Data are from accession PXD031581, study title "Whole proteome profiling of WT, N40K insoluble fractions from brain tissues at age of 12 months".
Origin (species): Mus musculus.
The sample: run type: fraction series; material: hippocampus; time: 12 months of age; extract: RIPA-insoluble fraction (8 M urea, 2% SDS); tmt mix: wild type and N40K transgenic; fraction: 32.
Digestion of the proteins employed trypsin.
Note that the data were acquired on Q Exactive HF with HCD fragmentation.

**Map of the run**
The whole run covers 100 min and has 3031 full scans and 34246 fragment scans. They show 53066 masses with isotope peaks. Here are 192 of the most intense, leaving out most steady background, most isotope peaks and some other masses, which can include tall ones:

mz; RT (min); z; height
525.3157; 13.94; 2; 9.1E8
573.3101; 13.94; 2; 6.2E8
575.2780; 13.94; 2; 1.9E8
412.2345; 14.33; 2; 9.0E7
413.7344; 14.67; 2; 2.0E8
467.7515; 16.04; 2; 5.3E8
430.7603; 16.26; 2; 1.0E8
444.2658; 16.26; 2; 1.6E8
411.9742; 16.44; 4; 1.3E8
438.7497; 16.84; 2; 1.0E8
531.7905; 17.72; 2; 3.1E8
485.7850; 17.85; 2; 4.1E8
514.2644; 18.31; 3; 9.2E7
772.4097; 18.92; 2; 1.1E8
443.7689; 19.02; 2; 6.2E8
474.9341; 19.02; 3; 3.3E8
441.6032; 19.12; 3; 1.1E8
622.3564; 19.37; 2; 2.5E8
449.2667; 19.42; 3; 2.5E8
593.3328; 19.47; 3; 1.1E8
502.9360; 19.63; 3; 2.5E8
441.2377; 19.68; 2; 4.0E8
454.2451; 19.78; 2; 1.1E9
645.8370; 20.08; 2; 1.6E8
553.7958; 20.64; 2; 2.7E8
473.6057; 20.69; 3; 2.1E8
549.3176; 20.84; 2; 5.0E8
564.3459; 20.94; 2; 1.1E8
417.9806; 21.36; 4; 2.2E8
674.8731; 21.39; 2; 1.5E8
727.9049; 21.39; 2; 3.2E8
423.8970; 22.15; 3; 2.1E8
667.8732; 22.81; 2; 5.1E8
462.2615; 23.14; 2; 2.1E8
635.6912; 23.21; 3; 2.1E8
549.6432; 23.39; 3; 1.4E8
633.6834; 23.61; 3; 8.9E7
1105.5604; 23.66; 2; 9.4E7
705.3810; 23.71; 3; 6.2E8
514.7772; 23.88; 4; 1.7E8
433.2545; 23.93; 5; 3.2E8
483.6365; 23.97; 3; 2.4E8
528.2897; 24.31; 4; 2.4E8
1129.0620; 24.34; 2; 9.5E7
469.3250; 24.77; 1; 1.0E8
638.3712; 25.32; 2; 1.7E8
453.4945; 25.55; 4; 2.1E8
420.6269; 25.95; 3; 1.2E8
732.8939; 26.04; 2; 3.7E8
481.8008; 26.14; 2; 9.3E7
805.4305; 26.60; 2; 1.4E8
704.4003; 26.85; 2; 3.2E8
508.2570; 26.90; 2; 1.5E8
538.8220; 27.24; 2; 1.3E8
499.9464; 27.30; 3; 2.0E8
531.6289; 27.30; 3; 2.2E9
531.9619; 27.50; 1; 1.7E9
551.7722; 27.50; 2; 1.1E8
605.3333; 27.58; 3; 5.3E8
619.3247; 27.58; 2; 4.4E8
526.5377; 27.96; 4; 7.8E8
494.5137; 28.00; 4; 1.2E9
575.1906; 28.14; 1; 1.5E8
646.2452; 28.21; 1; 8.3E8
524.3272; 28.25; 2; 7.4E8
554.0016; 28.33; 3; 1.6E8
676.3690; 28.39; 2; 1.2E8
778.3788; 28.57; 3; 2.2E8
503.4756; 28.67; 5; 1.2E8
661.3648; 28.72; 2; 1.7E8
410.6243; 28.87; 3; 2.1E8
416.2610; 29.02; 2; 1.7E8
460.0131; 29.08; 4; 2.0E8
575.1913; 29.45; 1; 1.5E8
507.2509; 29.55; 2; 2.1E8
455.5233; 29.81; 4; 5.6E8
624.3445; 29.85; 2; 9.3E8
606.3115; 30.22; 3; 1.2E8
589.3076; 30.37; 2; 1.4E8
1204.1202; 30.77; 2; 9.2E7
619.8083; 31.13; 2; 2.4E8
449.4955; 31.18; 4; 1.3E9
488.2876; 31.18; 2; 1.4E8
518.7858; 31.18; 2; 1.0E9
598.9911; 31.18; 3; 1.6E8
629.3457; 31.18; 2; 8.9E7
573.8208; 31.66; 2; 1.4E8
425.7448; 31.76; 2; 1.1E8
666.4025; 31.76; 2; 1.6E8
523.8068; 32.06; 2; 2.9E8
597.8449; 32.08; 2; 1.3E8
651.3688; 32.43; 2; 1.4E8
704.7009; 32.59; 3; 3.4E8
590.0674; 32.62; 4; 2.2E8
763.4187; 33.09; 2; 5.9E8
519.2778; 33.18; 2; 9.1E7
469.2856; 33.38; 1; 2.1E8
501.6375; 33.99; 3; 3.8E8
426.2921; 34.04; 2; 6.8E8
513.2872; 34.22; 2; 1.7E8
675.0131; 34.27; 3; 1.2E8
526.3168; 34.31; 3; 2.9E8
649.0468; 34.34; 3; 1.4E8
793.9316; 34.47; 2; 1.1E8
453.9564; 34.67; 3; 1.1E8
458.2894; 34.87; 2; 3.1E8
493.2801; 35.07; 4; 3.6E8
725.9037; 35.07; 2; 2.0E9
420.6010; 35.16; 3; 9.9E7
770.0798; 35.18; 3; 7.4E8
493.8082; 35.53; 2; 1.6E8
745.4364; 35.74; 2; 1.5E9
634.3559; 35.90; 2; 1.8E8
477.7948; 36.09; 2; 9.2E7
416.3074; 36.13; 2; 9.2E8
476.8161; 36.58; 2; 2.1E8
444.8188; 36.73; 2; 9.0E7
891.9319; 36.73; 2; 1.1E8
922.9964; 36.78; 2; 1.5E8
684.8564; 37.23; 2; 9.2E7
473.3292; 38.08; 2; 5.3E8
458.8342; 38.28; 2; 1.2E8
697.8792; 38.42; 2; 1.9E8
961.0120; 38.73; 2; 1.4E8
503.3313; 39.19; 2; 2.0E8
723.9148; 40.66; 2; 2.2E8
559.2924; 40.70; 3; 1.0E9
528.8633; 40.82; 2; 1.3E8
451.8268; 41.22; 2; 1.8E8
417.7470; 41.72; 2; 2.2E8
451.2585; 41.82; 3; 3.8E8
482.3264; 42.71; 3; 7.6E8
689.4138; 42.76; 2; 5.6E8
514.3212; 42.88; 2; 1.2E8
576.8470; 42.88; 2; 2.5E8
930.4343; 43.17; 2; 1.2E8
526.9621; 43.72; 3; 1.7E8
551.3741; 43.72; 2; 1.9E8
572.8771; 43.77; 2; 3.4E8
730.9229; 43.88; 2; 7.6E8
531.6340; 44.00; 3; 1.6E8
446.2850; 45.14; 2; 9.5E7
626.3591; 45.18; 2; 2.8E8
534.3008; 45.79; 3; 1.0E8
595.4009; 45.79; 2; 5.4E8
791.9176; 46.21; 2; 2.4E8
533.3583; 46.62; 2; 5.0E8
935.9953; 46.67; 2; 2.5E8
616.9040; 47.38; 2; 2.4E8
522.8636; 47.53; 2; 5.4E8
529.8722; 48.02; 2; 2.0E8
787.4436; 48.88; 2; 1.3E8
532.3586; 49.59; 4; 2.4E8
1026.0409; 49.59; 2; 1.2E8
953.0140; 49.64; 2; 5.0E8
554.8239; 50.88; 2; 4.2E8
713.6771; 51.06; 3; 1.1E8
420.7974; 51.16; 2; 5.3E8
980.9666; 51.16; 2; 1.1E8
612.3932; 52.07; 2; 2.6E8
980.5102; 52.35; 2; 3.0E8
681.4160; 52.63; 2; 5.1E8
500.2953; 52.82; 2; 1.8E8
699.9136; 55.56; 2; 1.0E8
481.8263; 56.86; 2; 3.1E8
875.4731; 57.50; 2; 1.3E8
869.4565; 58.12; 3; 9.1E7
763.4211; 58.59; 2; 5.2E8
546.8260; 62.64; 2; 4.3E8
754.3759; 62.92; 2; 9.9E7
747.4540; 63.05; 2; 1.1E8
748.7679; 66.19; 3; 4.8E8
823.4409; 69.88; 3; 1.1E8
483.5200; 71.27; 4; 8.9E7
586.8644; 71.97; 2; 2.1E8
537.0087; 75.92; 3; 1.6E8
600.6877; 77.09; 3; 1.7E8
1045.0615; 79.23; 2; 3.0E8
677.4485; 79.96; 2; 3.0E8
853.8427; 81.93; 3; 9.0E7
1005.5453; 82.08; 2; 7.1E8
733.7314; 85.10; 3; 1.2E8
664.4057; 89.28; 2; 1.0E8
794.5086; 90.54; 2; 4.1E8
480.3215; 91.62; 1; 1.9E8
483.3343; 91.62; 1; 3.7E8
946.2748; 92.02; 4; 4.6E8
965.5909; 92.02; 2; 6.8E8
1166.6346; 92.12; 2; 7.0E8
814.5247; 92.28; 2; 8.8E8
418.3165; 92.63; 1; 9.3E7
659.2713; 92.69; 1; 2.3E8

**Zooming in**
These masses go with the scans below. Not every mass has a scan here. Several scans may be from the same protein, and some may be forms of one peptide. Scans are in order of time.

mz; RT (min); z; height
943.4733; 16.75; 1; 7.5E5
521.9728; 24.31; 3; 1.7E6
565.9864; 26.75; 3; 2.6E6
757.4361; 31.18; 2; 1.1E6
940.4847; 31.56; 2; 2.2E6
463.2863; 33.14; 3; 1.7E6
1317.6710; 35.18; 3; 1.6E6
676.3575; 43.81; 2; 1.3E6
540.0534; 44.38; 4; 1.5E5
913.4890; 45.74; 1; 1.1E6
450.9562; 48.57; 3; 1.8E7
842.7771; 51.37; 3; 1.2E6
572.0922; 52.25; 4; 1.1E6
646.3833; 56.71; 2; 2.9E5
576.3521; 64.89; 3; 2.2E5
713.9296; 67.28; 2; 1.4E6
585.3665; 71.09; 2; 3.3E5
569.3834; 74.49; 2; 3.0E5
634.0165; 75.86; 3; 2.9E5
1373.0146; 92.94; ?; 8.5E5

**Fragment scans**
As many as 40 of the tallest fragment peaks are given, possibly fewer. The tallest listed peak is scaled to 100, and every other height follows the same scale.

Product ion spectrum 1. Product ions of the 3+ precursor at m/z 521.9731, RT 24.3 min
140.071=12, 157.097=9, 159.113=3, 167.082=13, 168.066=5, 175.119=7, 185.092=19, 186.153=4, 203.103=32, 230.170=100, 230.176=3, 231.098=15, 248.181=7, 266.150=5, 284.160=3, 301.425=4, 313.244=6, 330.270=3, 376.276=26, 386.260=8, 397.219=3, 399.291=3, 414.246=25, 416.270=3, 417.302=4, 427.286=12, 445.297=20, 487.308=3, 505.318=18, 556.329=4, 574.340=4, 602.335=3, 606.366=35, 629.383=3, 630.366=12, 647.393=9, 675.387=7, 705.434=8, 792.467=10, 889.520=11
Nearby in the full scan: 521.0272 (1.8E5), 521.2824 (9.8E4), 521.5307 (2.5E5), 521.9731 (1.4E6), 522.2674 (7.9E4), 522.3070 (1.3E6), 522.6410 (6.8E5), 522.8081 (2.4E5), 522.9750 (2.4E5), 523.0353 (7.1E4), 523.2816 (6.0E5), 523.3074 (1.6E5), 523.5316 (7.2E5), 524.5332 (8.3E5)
Possible identities:
- TESK(tmt)PSVTEK(tmt), very high, 99%
Protein: Microtubule-associated protein 1B (Map1b, P14873)
Ions assigned: tag ion 230.17, y3 606.37, a2 203.10, y1 376.28, y2 505.32, b2 231.10, y6 889.52, y5 792.47, a4 647.39, y4 705.43, b4 675.39, internal PSV-H2O 266.15, internal ESK(tmt) 574.34, internal ESK(tmt)-H2O 556.33, internal SK(tmt)PS 629.38, y2-H2O 487.31, internal PSV 284.16

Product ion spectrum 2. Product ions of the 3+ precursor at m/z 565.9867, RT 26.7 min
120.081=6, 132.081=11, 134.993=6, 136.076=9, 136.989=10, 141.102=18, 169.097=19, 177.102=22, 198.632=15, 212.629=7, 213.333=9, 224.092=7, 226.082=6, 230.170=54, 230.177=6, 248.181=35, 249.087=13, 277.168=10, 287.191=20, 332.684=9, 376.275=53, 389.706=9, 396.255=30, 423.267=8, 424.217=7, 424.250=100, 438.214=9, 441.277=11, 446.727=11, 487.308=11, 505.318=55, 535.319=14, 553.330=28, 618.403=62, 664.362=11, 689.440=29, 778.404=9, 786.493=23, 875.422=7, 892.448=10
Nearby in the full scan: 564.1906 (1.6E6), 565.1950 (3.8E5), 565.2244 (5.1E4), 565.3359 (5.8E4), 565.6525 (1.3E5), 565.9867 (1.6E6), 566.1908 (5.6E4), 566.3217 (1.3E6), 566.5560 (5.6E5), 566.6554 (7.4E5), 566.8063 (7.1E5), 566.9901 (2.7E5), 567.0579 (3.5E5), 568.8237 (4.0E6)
Possible identities: no reliable match

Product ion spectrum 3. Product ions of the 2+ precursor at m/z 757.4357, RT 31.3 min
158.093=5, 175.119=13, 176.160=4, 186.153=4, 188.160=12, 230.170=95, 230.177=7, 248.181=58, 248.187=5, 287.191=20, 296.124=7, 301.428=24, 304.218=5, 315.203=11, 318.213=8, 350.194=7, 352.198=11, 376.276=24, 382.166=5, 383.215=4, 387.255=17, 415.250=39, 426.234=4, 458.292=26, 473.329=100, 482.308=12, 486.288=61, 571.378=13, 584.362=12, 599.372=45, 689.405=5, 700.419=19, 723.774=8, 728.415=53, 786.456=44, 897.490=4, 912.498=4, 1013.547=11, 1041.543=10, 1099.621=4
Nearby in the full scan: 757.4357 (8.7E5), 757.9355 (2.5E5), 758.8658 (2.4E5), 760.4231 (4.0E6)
Possible identities:
- (tmt)-GQALEPSEPK(tmt), very high, 99%
Protein: Nuclear receptor subfamily 4 group A member 3 (Nr4a3, Q9QZB6)
Ions assigned: y2 473.33, tag ion 230.17, b3 486.29, b5 728.42, b4 599.37, y5 786.46, b2 415.25, a3 458.29, y1 376.28, b1 287.19, a5 700.42, a2 387.26, a4 571.38, y3-H2O 584.36, a8 1013.55, b8 1041.54, y4 689.41, b7 912.50, y8 1099.62, y6-H2O 897.49

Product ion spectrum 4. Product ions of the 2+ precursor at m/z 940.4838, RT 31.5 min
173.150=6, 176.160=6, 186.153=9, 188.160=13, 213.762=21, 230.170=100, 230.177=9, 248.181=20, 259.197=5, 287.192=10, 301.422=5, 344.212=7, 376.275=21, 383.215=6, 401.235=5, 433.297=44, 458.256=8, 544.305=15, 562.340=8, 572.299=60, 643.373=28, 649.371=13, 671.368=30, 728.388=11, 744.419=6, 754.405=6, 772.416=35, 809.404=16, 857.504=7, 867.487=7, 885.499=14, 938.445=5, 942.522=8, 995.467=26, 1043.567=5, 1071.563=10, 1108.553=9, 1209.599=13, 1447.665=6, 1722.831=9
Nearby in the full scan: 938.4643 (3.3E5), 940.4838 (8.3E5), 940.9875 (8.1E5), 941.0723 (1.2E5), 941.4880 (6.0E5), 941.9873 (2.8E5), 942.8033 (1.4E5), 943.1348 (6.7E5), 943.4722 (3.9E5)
Possible identities:
- (tmt)-GGGGNVTLGEC(cam)SEGK(tmt), very high, 99%
Protein: Huntingtin (Htt, P42859)
Ions assigned: tag ion 230.17, b5 572.30, y2 433.30, b7 772.42, b6 671.37, a6 643.37, y7 995.47, y1 376.28, y5 809.40, a5 544.31, b8 885.50, y9 1209.60, y4 649.37, b1 287.19, b10 1071.56, y8 1108.55, y3 562.34, b4 458.26, b9 942.52, b8-H2O 867.49, a8 857.50, b2 344.21, b13 1447.67, a7 744.42, b7-H2O 754.41, b3 401.24, y6 938.45, a1 259.20, a10 1043.57

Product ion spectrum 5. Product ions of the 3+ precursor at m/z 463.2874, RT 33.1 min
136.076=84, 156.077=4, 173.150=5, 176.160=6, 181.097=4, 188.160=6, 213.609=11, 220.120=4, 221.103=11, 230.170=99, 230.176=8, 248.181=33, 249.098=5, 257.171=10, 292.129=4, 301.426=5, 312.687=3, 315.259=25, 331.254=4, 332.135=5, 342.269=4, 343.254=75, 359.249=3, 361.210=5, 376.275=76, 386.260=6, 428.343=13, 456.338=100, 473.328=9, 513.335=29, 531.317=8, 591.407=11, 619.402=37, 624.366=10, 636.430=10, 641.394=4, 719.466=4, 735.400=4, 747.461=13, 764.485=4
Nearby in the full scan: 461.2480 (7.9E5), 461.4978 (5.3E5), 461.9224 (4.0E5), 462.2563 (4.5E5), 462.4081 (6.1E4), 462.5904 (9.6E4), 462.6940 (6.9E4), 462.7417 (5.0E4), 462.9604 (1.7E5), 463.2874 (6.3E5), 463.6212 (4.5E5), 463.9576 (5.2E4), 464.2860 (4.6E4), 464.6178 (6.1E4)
Possible identities:
- (tmt)-LLYQQHK(tmt), very high, 99%
Protein: Ectopic P granules protein 5 homolog (Epg5, Q80TA9)
Ions assigned: b2 456.34, tag ion 230.17, Y immonium 136.08, y1 376.28, b1 343.25, b3 619.40, y2 513.34, a1 315.26, b4 747.46, a2 428.34, a3 591.41, y2 2+ 257.17, y3-NH3 624.37, a4 719.47, internal YQ 292.13, y3 641.39, y1-NH3 359.25, y3-NH3 2+ 312.69

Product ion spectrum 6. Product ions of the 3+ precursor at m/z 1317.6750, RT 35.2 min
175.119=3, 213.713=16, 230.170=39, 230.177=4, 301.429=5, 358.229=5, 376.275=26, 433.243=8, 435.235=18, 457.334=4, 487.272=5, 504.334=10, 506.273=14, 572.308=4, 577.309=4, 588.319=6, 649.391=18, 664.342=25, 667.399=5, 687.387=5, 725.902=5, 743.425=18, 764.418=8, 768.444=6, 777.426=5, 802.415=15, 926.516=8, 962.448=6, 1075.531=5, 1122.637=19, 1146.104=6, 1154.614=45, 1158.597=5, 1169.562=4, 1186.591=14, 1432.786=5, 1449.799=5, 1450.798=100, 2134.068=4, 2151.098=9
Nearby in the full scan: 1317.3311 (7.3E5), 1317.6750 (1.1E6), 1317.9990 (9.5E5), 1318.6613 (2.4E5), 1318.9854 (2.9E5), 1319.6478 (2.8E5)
Possible identities:
- (tmt)-QTEVESLALHLFYMQNIEQDVRDDIQVMK(tmt), low, 60%
Protein: Coiled-coil domain-containing protein 40 (Ccdc40, Q8BI79), if the peptide is right
Ions assigned: b11 1450.80, tag ion 230.17, y1 376.28, b3 588.32, b1 358.23, b11 2+ 725.90, b4 687.39, b16 2134.07

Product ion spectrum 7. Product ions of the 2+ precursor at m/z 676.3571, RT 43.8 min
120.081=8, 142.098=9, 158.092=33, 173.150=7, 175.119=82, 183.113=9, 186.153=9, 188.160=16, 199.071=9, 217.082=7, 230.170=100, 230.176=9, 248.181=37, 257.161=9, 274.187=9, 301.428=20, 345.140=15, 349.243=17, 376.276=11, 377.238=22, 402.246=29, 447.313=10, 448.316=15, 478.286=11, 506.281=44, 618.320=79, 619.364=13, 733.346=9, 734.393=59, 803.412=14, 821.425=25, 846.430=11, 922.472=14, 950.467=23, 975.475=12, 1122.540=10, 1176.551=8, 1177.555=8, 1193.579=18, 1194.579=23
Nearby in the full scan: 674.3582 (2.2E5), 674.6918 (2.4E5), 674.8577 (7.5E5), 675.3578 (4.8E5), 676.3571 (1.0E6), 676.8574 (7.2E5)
Possible identities:
- (tmt)-FELDSEQVR, very high, 99%
Protein: N-alpha-acetyltransferase 35, NatC auxiliary subunit (Naa35, Q6PHQ8)
Ions assigned: tag ion 230.17, y1 175.12, y5 618.32, b4 734.39, b2 506.28, y1-NH3 158.09, y3 402.25, b5 821.43, b6 950.47, b1 377.24, a1 349.24, internal SEQ 345.14, a6 922.47, b5-H2O 803.41, b3 619.36, y8 975.48, y7 846.43, a2 478.29, y2 274.19, y2-NH3 257.16, y6 733.35, internal SE-H2O 199.07, F immonium 120.08, internal SE 217.08

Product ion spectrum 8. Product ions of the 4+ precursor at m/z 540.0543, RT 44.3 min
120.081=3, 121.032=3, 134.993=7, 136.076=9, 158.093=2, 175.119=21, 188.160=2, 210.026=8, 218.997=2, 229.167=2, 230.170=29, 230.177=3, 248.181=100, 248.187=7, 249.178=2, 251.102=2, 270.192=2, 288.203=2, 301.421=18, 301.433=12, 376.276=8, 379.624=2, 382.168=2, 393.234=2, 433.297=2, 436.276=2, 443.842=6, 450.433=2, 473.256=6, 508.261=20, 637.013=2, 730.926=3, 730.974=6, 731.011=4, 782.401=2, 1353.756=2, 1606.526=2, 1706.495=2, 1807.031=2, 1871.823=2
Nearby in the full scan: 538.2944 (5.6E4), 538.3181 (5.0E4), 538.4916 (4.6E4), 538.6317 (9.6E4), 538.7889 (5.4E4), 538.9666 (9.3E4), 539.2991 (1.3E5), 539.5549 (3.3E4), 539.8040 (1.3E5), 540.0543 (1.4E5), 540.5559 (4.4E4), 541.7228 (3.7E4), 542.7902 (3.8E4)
Possible identities: not identified

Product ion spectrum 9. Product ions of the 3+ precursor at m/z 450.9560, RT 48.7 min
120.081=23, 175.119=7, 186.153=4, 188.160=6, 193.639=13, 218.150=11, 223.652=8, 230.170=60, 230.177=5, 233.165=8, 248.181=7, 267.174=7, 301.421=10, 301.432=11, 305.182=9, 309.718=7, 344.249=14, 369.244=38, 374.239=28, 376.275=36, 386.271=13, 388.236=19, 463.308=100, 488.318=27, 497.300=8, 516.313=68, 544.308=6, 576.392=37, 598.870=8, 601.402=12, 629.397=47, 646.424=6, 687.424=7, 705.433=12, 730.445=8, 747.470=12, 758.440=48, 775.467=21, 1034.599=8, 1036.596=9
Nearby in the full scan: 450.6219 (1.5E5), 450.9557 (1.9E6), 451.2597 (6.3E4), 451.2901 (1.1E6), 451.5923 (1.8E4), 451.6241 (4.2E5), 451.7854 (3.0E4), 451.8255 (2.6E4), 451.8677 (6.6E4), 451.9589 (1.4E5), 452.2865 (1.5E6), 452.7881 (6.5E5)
Possible identities:
- (tmt)-RFLELSK(tmt), very high, 99%
Protein: ARF GTPase-activating protein GIT1 (Git1, Q68FF6)
Ions assigned: y2 463.31, b2-NH3 516.31, tag ion 230.17, b4-NH3 758.44, b3-NH3 629.40, y3 576.39, y1 376.28, F immonium 120.08, b4 775.47, b4 2+ 388.24, b1 2+ 193.64, b1 386.27, a4 747.47, y4 705.43, y4-H2O 687.42, b2 2+ 267.17, b3 646.42

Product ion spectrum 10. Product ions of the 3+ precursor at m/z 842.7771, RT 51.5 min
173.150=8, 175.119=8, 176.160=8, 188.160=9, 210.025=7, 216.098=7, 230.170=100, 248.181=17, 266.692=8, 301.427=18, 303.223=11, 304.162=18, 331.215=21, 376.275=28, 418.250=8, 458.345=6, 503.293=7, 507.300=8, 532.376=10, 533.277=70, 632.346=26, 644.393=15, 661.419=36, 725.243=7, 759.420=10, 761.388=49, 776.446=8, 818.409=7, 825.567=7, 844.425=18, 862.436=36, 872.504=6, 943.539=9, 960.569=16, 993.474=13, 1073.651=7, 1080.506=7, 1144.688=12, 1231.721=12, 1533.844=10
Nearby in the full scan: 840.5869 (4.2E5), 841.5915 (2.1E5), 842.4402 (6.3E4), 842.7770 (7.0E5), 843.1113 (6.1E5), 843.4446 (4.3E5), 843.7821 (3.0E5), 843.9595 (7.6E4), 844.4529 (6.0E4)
Possible identities:
- (tmt)-TSDVETMSSQSALALDERK(tmt), very high, 99%
Protein: Microtubule-associated protein 1B (Map1b, P14873)
Ions assigned: tag ion 230.17, b3 533.28, b5 761.39, b6 862.44, y3 661.42, y1 376.28, b4 632.35, b1 331.22, b6-H2O 844.43, y6 960.57, y3-NH3 644.39, b7 993.47, y9 1231.72, y8 1144.69, a1 303.22, y2 532.38, y12 1533.84, y4-NH3 759.42, y6-NH3 943.54, y2 2+ 266.69, b2 418.25, y4 776.45, internal SQ 216.10, y7 1073.65, b8 1080.51, y5-NH3 872.50

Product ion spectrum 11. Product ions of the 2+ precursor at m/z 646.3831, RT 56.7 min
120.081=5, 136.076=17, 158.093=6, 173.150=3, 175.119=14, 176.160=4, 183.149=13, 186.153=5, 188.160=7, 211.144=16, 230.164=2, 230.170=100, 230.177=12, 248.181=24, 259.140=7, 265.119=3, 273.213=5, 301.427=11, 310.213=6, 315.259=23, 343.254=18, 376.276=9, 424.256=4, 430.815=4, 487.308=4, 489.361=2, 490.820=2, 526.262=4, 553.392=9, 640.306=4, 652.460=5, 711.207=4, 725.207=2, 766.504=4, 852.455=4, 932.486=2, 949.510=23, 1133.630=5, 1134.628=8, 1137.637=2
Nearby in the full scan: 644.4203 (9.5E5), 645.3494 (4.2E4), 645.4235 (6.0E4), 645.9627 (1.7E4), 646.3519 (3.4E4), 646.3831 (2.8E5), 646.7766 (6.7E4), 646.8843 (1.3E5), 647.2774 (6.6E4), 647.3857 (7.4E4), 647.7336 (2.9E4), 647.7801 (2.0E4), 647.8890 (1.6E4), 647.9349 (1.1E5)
Possible identities:
- (tmt)-LPLVNSYTR, very high, 99%
Protein: Huntingtin (Htt, P42859)
Ions assigned: tag ion 230.17, y8 949.51, a1 315.26, b1 343.25, Y immonium 136.08, y1 175.12, b3 553.39, y2-NH3 259.14, y1-NH3 158.09, internal PLV 310.21, b4 652.46, y5 640.31, b5 766.50, y4 526.26, internal PLVN 424.26, y7 852.46, y8-NH3 932.49

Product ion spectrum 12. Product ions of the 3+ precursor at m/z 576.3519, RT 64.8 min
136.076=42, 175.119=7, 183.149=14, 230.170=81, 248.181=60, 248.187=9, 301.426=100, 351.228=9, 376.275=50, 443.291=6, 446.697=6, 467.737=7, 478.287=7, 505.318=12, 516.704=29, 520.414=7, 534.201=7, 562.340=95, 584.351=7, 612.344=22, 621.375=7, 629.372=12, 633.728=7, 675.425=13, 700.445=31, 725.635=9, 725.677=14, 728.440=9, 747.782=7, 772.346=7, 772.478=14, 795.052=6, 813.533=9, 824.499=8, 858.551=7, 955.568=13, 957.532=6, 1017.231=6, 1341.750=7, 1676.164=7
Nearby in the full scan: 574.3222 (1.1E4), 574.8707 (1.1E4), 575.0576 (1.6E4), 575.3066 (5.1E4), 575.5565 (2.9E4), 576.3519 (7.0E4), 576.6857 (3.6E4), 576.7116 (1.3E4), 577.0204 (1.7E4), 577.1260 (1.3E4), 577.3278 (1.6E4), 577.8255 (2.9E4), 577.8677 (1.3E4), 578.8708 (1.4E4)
Possible identities:
- (tmt)-RGWVINPLGEK(tmt), very high, 99%
Protein: Anion exchange protein 2 (Slc4a2, P13808)
Ions assigned: y3 562.34, tag ion 230.17, y1 376.28, a4 700.45, b3-NH3 612.34, y5 772.48, y4 675.43, b6 955.57, y2 505.32, b3 629.37, b4 728.44, b5-NH3 824.50, b6 2+ 478.29, b2 443.29

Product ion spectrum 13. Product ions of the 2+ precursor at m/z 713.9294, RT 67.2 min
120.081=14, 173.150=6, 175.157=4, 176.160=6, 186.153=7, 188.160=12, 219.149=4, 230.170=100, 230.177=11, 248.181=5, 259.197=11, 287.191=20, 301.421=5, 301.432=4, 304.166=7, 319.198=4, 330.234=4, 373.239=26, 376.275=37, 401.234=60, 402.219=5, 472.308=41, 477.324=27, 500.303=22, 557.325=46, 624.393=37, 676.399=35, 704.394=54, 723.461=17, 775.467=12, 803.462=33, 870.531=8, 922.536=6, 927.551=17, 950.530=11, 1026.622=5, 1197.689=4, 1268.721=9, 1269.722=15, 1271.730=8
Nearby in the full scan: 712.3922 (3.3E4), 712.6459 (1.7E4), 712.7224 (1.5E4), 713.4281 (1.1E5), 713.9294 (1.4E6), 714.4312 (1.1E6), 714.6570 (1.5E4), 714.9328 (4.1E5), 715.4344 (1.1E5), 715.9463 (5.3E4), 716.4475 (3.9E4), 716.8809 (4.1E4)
Possible identities:
- (tmt)-GNVGFVFTK(tmt), very high, 99%
Protein: Large ribosomal subunit protein uL10 (Rplp0, P14869)
Ions assigned: tag ion 230.17, b2 401.23, b5 704.39, b4 557.33, a3 472.31, y3 624.39, y1 376.28, a5 676.40, b6 803.46, y2 477.32, a2 373.24, b3 500.30, b1 287.19, y6 927.55, y4 723.46, F immonium 120.08, a6 775.47, b7 950.53, a1 259.20, y5 870.53, internal VGF 304.17, a7 922.54, y7 1026.62

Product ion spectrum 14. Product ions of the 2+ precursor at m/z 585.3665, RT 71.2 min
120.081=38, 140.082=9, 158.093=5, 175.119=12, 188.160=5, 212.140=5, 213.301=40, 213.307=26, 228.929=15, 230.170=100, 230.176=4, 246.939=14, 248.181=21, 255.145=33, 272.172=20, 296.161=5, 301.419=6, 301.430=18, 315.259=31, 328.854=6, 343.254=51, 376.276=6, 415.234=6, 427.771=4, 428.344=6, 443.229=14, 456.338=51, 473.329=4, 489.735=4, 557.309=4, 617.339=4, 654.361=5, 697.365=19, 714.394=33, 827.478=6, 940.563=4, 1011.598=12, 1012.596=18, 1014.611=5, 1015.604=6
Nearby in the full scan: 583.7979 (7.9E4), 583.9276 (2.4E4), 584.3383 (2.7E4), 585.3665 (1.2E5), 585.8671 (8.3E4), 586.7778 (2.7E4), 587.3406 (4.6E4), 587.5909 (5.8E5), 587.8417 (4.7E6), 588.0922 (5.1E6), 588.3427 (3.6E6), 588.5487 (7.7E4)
Possible identities:
- (tmt)-LLPPTFPR, very high, 98%
Protein: N-alpha-acetyltransferase 35, NatC auxiliary subunit (Naa35, Q6PHQ8)
Ions assigned: tag ion 230.17, b1 343.25, b2 456.34, F immonium 120.08, y6 714.39, y2-NH3 255.15, a1 315.26, y2 272.17, y6-NH3 697.37, internal PPTF 443.23, y1 175.12, a2 428.34, y7 827.48, y1-NH3 158.09, internal PPT 296.16, y5 617.34

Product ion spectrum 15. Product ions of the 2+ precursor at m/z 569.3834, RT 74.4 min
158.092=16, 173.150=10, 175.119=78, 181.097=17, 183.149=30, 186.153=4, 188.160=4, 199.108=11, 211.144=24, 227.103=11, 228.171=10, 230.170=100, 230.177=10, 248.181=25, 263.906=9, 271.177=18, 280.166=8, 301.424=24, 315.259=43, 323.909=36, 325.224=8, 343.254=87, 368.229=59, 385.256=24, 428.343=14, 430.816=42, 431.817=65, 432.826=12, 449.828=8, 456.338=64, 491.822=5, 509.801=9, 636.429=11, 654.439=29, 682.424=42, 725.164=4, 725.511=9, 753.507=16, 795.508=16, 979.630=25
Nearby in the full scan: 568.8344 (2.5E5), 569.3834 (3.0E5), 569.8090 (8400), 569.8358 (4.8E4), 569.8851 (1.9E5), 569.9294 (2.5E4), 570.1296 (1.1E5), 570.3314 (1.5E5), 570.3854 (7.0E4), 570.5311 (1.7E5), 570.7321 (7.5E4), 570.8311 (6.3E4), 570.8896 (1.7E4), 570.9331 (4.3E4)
Possible identities:
- (tmt)-LIPTVPLR, moderate, 80%
Protein: RNA N(6)-adenosine-methyltransferase METTL16 (Mettl16, Q9CQG2), if the peptide is right
Ions assigned: tag ion 230.17, b1 343.25, y1 175.12, b2 456.34, y3-NH3 368.23, a1 315.26, y6 682.42, internal IP-CO 183.15, b4 654.44, y3 385.26, internal IP 211.14, y2-NH3 271.18, internal PT-H2O 181.10, y7 795.51, y1-NH3 158.09, b5 753.51, a2 428.34, b4-H2O 636.43, internal PT 199.11, a5 725.51

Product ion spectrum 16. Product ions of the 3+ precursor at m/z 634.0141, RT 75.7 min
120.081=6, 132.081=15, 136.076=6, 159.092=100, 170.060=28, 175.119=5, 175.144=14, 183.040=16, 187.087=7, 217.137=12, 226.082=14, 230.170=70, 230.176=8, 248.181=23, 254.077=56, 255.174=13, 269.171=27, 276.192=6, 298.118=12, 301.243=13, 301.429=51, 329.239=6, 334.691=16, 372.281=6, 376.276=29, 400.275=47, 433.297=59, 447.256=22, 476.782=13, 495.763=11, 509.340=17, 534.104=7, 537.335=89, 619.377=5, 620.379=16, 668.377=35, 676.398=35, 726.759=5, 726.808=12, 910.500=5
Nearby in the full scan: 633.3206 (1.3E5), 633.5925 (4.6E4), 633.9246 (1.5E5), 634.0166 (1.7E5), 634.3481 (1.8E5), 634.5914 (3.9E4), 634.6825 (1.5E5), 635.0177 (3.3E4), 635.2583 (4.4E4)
Possible identities:
- (tmt)-VAHMIEWQGWGK(tmt), very high, 99%
Protein: Protein FAM131B (Fam131b, Q3TY60)
Ions assigned: W immonium 159.09, b3 537.34, tag ion 230.17, y2 433.30, b2 400.28, y4 676.40, b4 668.38, y1 376.28, b3 2+ 269.17, a3 509.34, b4 2+ 334.69, a1 301.24, a2 372.28, b1 329.24, b6 910.50, y3 619.38

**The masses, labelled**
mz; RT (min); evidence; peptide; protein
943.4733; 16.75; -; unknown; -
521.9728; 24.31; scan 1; TESK(tmt)PSVTEK(tmt); Map1b
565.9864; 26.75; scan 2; unknown; -
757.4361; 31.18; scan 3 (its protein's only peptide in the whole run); (tmt)-GQALEPSEPK(tmt); Nr4a3 (rests on one peptide)
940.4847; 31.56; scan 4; (tmt)-GGGGNVTLGEC(cam)SEGK(tmt); Htt
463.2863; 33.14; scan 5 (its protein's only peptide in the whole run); (tmt)-LLYQQHK(tmt); Epg5 (rests on one peptide)
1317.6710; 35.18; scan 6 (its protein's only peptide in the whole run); (tmt)-QTEVESLALHLFYMQNIEQDVRDDIQVMK(tmt) (uncertain); Ccdc40, if the peptide is right (rests on one peptide)
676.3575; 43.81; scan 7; (tmt)-FELDSEQVR; Naa35
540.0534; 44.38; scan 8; unknown; -
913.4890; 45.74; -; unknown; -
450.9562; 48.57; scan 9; (tmt)-RFLELSK(tmt); Git1
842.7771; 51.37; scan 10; (tmt)-TSDVETMSSQSALALDERK(tmt); Map1b
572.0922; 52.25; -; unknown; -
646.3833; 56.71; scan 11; (tmt)-LPLVNSYTR; Htt
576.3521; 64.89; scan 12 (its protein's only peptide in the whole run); (tmt)-RGWVINPLGEK(tmt); Slc4a2 (rests on one peptide)
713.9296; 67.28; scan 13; (tmt)-GNVGFVFTK(tmt); Rplp0
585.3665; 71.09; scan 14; (tmt)-LLPPTFPR; Naa35
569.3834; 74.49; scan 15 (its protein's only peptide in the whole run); (tmt)-LIPTVPLR (uncertain); Mettl16, if the peptide is right (rests on one peptide)
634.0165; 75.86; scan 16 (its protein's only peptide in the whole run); (tmt)-VAHMIEWQGWGK(tmt); Fam131b (rests on one peptide)
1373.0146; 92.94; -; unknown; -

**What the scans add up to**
- Scans 1 and 10: 2 peptides of Microtubule-associated protein 1B (Map1b, P14873). These scans cover residues 596-605 and 1473-1491 of its 2464 residues.
- Scans 4 and 11: 2 peptides of Huntingtin (Htt, P42859). These scans cover residues 1696-1710 and 2379-2387 of its 3119 residues.
- Scans 7 and 14: 2 peptides of N-alpha-acetyltransferase 35, NatC auxiliary subunit (Naa35, Q6PHQ8). These scans cover residues 308-315 and 607-615 of its 725 residues.